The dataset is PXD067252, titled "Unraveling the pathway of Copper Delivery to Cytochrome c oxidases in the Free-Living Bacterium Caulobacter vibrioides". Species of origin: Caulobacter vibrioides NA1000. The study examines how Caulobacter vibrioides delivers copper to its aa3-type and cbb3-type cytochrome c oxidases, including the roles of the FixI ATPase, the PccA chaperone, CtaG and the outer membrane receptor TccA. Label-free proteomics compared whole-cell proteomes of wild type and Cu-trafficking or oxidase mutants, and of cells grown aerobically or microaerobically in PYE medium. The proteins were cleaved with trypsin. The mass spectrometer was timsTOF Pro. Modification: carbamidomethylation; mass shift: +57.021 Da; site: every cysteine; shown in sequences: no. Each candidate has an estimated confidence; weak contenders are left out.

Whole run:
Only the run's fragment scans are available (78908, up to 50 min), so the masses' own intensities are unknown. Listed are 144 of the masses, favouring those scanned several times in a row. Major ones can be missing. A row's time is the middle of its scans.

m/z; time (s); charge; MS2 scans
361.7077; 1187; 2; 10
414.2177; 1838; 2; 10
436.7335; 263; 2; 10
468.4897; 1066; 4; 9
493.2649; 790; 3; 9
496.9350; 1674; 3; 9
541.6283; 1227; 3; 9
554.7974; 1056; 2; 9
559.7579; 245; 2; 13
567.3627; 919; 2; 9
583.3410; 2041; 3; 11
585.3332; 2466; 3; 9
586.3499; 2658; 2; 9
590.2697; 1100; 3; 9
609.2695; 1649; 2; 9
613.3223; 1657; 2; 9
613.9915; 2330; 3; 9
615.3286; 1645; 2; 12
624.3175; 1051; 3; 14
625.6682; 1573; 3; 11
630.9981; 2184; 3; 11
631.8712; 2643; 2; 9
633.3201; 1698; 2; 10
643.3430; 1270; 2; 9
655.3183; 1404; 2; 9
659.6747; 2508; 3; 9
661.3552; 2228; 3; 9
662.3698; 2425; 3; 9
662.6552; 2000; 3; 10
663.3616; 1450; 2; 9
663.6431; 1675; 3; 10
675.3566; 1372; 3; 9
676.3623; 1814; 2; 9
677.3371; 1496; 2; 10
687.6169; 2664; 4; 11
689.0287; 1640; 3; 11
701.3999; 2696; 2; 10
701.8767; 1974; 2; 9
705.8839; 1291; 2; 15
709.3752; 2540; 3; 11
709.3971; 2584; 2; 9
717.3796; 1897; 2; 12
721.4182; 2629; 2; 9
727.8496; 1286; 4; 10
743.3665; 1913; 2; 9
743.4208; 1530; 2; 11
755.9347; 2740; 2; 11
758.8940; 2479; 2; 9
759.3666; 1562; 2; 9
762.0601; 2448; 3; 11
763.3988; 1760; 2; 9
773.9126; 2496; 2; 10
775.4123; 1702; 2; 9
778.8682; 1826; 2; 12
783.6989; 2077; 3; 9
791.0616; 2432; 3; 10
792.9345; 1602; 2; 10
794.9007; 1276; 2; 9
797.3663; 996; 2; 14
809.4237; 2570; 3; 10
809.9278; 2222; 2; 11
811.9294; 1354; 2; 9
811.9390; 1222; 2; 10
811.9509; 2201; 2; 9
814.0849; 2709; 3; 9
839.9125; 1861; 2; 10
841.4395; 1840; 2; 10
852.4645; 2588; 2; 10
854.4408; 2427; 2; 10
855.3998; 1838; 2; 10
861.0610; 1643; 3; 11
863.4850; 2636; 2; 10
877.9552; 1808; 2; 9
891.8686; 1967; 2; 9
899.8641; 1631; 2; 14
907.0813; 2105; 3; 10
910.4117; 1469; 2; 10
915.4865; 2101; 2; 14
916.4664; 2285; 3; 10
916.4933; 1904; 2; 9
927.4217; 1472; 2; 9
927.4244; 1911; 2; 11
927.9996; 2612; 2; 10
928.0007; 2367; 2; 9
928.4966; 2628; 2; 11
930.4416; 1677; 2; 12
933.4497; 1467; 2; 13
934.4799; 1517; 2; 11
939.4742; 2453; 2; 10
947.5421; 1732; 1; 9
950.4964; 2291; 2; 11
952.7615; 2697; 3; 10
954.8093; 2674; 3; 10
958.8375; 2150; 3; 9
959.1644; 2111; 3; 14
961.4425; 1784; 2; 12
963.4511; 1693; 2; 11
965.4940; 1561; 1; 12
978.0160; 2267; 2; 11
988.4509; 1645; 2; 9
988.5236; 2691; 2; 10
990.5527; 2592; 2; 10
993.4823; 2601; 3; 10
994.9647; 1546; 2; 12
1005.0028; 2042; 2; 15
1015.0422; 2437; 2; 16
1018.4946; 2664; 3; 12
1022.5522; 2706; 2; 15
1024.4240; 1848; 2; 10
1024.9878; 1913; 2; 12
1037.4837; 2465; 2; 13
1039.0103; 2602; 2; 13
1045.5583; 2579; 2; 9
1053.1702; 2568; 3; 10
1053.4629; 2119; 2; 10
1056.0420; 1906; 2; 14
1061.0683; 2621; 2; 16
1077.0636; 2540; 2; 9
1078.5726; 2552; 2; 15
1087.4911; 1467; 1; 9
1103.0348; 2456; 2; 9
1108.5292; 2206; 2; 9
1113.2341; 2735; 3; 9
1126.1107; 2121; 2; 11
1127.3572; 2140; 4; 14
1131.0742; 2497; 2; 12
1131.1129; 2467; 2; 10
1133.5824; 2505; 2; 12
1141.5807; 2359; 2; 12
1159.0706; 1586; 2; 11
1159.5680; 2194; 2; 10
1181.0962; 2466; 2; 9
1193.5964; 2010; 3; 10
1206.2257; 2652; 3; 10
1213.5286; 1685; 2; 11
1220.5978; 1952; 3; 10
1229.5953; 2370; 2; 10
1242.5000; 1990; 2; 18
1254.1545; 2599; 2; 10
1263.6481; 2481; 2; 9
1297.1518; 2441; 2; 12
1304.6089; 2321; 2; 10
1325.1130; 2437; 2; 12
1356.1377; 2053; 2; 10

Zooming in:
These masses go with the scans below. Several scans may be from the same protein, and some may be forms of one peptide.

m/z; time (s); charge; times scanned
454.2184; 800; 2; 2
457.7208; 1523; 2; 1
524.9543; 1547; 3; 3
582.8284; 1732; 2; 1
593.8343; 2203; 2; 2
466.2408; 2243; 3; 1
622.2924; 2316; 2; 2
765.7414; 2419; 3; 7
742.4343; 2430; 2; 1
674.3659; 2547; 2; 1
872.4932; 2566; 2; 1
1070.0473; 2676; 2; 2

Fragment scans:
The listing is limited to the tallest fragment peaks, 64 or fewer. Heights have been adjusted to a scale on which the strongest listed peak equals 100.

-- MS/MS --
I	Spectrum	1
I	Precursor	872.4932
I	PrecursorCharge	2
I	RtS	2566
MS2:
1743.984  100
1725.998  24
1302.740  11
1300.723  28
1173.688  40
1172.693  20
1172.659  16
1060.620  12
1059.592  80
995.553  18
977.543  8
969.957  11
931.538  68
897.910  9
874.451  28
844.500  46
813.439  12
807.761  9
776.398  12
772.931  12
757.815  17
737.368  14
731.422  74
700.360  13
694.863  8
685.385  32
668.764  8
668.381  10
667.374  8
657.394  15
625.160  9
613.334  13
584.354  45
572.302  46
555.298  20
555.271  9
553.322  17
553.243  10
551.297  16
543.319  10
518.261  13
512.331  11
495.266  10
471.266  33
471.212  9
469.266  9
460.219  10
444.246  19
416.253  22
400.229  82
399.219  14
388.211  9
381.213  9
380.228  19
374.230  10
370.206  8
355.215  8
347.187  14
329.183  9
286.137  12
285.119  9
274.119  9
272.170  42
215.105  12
Peptide matches:
1. LSSGVQIQSLFLAQPR [0.99]
Peaks accounted for: 272.170 -> y2+; 400.229 -> y3+; 471.266 -> y4+; 584.354 -> y5+; 731.422 -> y6+; 844.500 -> y7+; 931.538 -> y8+; 1059.592 -> y9+; 1172.693 -> y10+; 1300.723 -> y11+; 444.246 -> b5+; 572.302 -> b6+; 685.385 -> b7+; 813.439 -> b8+; 555.271 -> b6-NH3+; 667.374 -> b7-H2O+; 995.553 -> b10-H2O+; 657.394 -> a7+; 329.183 -> internal IQS; 370.206 -> internal QIQ

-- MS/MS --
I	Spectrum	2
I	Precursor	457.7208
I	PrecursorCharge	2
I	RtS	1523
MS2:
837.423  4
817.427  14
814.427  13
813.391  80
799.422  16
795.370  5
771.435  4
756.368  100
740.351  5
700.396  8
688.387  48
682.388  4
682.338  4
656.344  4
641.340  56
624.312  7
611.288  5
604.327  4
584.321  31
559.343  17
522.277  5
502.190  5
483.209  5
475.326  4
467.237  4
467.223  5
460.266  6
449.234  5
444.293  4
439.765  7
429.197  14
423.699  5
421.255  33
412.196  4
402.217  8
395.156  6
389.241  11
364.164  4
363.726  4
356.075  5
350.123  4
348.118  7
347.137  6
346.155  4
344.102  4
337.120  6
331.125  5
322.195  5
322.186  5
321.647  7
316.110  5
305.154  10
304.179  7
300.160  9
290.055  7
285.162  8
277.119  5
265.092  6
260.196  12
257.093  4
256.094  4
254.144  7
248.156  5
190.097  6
Peptide matches:
1. TGDGYVFR [0.99]
Peaks accounted for: 322.186 -> y2+; 421.255 -> y3+; 584.321 -> y4+; 641.340 -> y5+; 756.368 -> y6+; 813.391 -> y7+; 331.125 -> b4+; 304.179 -> y2-H2O+; 624.312 -> y5-NH3+; 795.370 -> y7-H2O+; 256.094 -> b3-H2O+

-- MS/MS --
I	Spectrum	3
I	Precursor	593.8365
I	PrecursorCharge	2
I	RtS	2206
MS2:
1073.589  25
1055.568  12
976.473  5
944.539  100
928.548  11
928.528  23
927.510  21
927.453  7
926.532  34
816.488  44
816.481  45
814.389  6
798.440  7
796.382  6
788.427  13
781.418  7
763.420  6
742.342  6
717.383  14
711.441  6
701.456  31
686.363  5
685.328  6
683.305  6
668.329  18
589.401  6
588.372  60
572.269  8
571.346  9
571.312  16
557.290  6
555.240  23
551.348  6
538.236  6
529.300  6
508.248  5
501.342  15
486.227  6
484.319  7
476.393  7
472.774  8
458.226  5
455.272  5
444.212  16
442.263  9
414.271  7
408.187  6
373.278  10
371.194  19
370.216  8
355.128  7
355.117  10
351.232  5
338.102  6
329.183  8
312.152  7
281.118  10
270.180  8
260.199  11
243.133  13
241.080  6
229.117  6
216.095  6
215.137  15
Peptide matches:
1. LEQDLSQLIK [0.99]
Peaks accounted for: 260.199 -> y2+; 373.278 -> y3+; 501.342 -> y4+; 588.372 -> y5+; 701.456 -> y6+; 351.232 -> y6++; 816.481 -> y7+; 944.539 -> y8+; 472.774 -> y8++; 1073.589 -> y9+; 243.133 -> b2+; 371.194 -> b3+; 486.227 -> b4+; 814.389 -> b7+; 484.319 -> y4-NH3+; 571.346 -> y5-NH3+; 926.532 -> y8-H2O+; 927.510 -> y8-NH3+; 1055.568 -> y9-H2O+; 668.329 -> b6-H2O+; 796.382 -> b7-H2O+; 215.137 -> a2+; 458.226 -> a4+; 229.117 -> internal DL; 329.183 -> internal LSQ; 442.263 -> internal LSQL; 444.212 -> internal QDLS

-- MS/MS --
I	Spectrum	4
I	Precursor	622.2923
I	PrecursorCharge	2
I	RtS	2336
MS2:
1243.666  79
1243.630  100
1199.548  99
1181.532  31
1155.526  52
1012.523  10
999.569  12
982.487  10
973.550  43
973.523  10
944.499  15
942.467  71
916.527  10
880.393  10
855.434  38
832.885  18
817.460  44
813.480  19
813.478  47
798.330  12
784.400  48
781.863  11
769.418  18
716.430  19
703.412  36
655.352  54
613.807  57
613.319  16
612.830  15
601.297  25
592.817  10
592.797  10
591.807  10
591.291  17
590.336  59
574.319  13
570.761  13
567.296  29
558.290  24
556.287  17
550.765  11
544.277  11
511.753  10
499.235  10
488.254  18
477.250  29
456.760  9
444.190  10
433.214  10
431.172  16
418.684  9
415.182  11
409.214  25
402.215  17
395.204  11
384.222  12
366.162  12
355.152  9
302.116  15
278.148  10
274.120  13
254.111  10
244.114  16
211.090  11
Peptide matches:
1. DWSAEVFYAR [0.99]
Peaks accounted for: 409.214 -> y3+; 556.287 -> y4+; 655.352 -> y5+; 784.400 -> y6+; 855.434 -> y7+; 942.467 -> y8+; 302.116 -> b2+; 274.120 -> a2+

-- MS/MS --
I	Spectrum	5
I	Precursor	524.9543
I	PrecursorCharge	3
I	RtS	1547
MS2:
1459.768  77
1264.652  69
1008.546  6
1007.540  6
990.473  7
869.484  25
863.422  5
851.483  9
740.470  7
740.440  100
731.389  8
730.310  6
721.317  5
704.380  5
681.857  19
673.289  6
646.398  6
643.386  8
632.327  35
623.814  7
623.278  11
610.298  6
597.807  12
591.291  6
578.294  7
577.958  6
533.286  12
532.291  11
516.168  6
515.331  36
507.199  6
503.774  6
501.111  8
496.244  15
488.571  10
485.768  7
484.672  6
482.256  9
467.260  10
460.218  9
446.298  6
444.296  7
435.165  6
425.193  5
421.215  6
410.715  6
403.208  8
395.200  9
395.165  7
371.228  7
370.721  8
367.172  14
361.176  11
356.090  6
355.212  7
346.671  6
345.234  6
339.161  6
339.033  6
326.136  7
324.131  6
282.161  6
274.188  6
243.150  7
Peptide matches:
1. LPVAEGHEPQAVAVR [0.99]
Peaks accounted for: 274.188 -> y2+; 444.296 -> y4+; 515.331 -> y5+; 643.386 -> y6+; 740.440 -> y7+; 370.721 -> y7++; 869.484 -> y8+; 503.774 -> y9++; 532.291 -> y10++; 632.327 -> y12++; 681.857 -> y13++; 1459.768 -> y14+; 704.380 -> b7+; 851.483 -> y8-H2O+; 623.814 -> y12-NH3++; 324.131 -> internal EGH; 395.165 -> internal AEGH; 467.260 -> internal PQAVA; 591.291 -> internal PVAEGH

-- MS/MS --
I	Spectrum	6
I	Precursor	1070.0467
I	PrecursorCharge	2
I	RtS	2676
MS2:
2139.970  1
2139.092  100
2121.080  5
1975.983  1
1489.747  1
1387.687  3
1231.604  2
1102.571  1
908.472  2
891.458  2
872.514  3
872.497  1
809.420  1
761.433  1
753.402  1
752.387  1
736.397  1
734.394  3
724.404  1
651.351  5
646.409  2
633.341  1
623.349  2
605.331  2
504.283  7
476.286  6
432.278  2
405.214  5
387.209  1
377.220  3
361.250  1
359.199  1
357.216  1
Peptide matches:
1. FGSLVFTGVEDDPETLATLK [0.99]
Peaks accounted for: 361.250 -> y3+; 432.278 -> y4+; 646.409 -> y6+; 872.514 -> y8+; 1102.571 -> y10+; 1231.604 -> y11+; 1387.687 -> y13+; 405.214 -> b4+; 504.283 -> b5+; 651.351 -> b6+; 752.387 -> b7+; 809.420 -> b8+; 908.472 -> b9+; 387.209 -> b4-H2O+; 633.341 -> b6-H2O+; 734.394 -> b7-H2O+; 377.220 -> a4+; 476.286 -> a5+; 724.404 -> a7+; 2139.092 -> precursor+; 357.216 -> internal GSLV

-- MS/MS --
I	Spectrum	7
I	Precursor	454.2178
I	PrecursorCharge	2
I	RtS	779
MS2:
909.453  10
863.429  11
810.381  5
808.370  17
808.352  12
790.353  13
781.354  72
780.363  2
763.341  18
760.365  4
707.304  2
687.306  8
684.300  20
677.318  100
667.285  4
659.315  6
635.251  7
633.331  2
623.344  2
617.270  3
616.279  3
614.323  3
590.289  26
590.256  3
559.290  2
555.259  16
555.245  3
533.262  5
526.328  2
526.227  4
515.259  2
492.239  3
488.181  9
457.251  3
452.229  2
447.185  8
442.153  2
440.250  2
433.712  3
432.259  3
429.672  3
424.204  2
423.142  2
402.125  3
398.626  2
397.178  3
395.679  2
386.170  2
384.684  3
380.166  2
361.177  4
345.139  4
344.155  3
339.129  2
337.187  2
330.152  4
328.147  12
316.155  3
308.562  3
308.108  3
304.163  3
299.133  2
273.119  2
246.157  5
Peptide matches:
1. VMSGTADAR [0.99]
Peaks accounted for: 246.157 -> y2+; 361.177 -> y3+; 533.262 -> y5+; 590.289 -> y6+; 677.318 -> y7+; 808.370 -> y8+; 344.155 -> y3-NH3+; 515.259 -> y5-H2O+; 659.315 -> y7-H2O+; 790.353 -> y8-H2O+; 395.679 -> y8-H2O++; 345.139 -> internal GTAD

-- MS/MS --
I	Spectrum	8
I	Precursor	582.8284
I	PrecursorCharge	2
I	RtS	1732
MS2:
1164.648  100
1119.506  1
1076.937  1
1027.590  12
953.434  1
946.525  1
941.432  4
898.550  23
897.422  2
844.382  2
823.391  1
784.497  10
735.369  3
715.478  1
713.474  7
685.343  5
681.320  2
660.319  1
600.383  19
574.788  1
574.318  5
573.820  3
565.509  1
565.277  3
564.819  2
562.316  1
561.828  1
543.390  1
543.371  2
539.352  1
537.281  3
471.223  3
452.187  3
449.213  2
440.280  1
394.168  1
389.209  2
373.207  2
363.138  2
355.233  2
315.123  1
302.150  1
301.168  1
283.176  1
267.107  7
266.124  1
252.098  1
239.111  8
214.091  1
Peptide matches:
1. HENAIGLIAAR [0.99]
Peaks accounted for: 543.371 -> y5+; 600.383 -> y6+; 713.474 -> y7+; 784.497 -> y8+; 898.550 -> y9+; 1027.590 -> y10+; 267.107 -> b2+; 452.187 -> b4+; 565.277 -> b5+; 735.369 -> b7+; 363.138 -> b3-H2O+; 239.111 -> a2+; 537.281 -> a5+; 573.820 -> precursor-H2O++; 574.318 -> precursor-NH3++; 1164.648 -> precursor+; 355.233 -> internal AIGL

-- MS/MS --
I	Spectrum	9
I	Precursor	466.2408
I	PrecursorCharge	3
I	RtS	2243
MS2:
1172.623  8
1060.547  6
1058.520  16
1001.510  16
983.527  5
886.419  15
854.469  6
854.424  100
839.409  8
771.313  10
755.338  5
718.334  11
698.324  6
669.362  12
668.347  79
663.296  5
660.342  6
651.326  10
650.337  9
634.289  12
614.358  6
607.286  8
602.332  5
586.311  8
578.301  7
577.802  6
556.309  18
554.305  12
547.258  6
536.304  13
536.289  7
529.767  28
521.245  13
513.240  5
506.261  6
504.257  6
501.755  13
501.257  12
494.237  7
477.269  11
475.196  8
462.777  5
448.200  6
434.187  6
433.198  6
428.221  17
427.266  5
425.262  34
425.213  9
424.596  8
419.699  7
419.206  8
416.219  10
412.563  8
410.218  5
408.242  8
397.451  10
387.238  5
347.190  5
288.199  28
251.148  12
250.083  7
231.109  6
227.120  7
Peptide matches:
1. AGPLGFWNEHLR [0.99]
Peaks accounted for: 288.199 -> y2+; 425.262 -> y3+; 554.305 -> y4+; 668.347 -> y5+; 854.424 -> y6+; 1001.510 -> y7+; 501.257 -> y7++; 1058.520 -> y8+; 529.767 -> y8++; 586.311 -> y9++; 408.242 -> y3-NH3+; 536.289 -> y4-H2O+; 650.337 -> y5-H2O+; 651.326 -> y5-NH3+; 419.206 -> y6-NH3++; 521.245 -> y8-NH3++; 251.148 -> internal HL; 448.200 -> internal FWN; 494.237 -> internal NEHL; 501.755 -> y7++ isotope

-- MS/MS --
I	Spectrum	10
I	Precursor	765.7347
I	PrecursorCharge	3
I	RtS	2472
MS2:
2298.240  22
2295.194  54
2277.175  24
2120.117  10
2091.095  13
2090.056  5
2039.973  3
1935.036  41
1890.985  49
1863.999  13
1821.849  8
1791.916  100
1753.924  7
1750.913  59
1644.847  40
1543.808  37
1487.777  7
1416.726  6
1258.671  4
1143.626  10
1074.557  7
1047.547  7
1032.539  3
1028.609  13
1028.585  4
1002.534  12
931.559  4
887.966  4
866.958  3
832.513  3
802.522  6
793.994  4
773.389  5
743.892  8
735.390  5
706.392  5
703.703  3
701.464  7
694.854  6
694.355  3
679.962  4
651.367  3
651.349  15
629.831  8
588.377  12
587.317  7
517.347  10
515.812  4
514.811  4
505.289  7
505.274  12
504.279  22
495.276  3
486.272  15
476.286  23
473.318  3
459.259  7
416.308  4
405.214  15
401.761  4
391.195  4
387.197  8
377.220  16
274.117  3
Relative to scan 6, this peptide measures about 156.10 Da heavier. Recurring here: scan 6's b4+, b5+ and b6+. Shifted by that mass: scan 6's y3+ to 517.347 (y4+ here), y4+ to 588.377 (y5+ here), y6+ to 802.522 (y7+ here), y8+ to 1028.609 (y9+ here), y10+ to 1258.671 (y11+ here).
Peptide matches:
1. FGSLVFTGVEDDPETLATLKR [0.99]
Peaks accounted for: 517.347 -> y4+; 588.377 -> y5+; 701.464 -> y6+; 802.522 -> y7+; 401.761 -> y7++; 931.559 -> y8+; 1028.609 -> y9+; 514.811 -> y9++; 1143.626 -> y10+; 1258.671 -> y11+; 629.831 -> y11++; 694.355 -> y12++; 743.892 -> y13++; 1543.808 -> y14+; 1644.847 -> y15+; 1791.916 -> y16+; 1890.985 -> y17+; 1002.534 -> y18++; 2091.095 -> y19+; 1074.557 -> y20++; 405.214 -> b4+; 504.279 -> b5+; 651.349 -> b6+; 735.390 -> y13-NH3++; 274.117 -> b3-H2O+; 387.197 -> b4-H2O+; 486.272 -> b5-H2O+; 377.220 -> a4+; 476.286 -> a5+; 2295.194 -> precursor+

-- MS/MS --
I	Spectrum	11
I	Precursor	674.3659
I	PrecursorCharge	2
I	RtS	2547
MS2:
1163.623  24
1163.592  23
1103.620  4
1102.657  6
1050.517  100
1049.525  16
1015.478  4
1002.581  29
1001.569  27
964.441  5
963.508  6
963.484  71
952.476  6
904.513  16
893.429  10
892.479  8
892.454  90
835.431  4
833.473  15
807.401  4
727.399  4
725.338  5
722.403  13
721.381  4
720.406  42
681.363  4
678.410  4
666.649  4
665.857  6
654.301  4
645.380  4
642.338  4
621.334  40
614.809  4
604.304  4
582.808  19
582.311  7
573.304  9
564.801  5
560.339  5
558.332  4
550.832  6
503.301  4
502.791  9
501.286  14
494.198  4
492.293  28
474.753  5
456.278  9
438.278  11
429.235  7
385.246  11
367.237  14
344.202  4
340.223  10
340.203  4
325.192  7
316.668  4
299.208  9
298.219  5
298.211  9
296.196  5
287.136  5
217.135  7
Peptide matches:
1. ALLSAGDVEGFLR [0.99]
Peaks accounted for: 492.293 -> y4+; 621.334 -> y5+; 720.406 -> y6+; 835.431 -> y7+; 892.454 -> y8+; 963.484 -> y9+; 1050.517 -> y10+; 1163.592 -> y11+; 582.311 -> y11++; 298.211 -> b3+; 385.246 -> b4+; 456.278 -> b5+; 727.399 -> b8+; 604.304 -> y5-NH3+; 573.304 -> y11-H2O++; 367.237 -> b4-H2O+; 438.278 -> b5-H2O+; 665.857 -> precursor-NH3++
Looks chimeric with: LMVPALYPELAK [z=2] - 344.202 -> b3+; 833.473 -> y7+; 904.513 -> y8+; 1001.569 -> y9+

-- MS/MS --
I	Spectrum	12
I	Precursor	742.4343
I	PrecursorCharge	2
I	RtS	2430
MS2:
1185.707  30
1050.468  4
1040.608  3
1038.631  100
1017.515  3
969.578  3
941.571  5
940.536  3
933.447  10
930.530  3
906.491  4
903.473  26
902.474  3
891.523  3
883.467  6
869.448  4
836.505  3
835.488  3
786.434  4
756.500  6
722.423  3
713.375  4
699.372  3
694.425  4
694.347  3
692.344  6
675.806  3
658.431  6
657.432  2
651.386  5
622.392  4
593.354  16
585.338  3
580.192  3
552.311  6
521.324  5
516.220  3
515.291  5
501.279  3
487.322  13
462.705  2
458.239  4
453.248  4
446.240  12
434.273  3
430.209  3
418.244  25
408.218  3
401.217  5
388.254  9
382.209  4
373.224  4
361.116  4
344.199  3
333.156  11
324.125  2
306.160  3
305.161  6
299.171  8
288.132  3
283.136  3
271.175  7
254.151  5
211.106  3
Peptide matches:
1. IGGAFPGQVAVVALGK [0.90]
Peaks accounted for: 388.254 -> y4+; 487.322 -> y5+; 657.432 -> y7+; 756.500 -> y8+; 941.571 -> y10+; 1038.631 -> y11+; 1185.707 -> y12+; 593.354 -> y12++; 299.171 -> b4+; 446.240 -> b5+; 434.273 -> y9-NH3++; 271.175 -> a4+; 418.244 -> a5+; 333.156 -> internal GGAF; 382.209 -> internal PGQV; 430.209 -> internal FPGQ; 453.248 -> internal PGQVA; 552.311 -> internal PGQVAV

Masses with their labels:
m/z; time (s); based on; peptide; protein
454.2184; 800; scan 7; VMSGTADAR; glnE
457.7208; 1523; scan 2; TGDGYVFR; glnE
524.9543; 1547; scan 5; LPVAEGHEPQAVAVR; glnE
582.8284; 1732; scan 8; HENAIGLIAAR; Type IV secretory pathway, VirB11 ATPase (A0A0H3C9Y5)
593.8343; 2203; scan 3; LEQDLSQLIK; glnE
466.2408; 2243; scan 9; AGPLGFWNEHLR; Uncharacterized protein (A0A0H3IFM9)
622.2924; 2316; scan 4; DWSAEVFYAR; glnE
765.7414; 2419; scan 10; FGSLVFTGVEDDPETLATLKR; glnE
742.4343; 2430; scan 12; IGGAFPGQVAVVALGK; glnE
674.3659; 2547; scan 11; ALLSAGDVEGFLR; Type IV secretory pathway, VirB11 ATPase (A0A0H3C9Y5)
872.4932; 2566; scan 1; LSSGVQIQSLFLAQPR; glnE
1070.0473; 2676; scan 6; FGSLVFTGVEDDPETLATLK; glnE

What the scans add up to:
- Scans 1, 2, 3, 4, 5, 6, 7, 10 and 12: 9 peptides of Bifunctional glutamine synthetase adenylyltransferase/adenylyl-removing enzyme (glnE, Q9A4S7). These scans cover residues 227-241, 254-261, 488-508, 572-587, 660-668, 696-711, 742-751 and 924-933 of its 986 residues.
- Scans 8 and 11: 2 peptides of Type IV secretory pathway, VirB11 ATPase (CCNA_02505, A0A0H3C9Y5). These scans cover residues 140-152 and 201-211 of its 322 residues.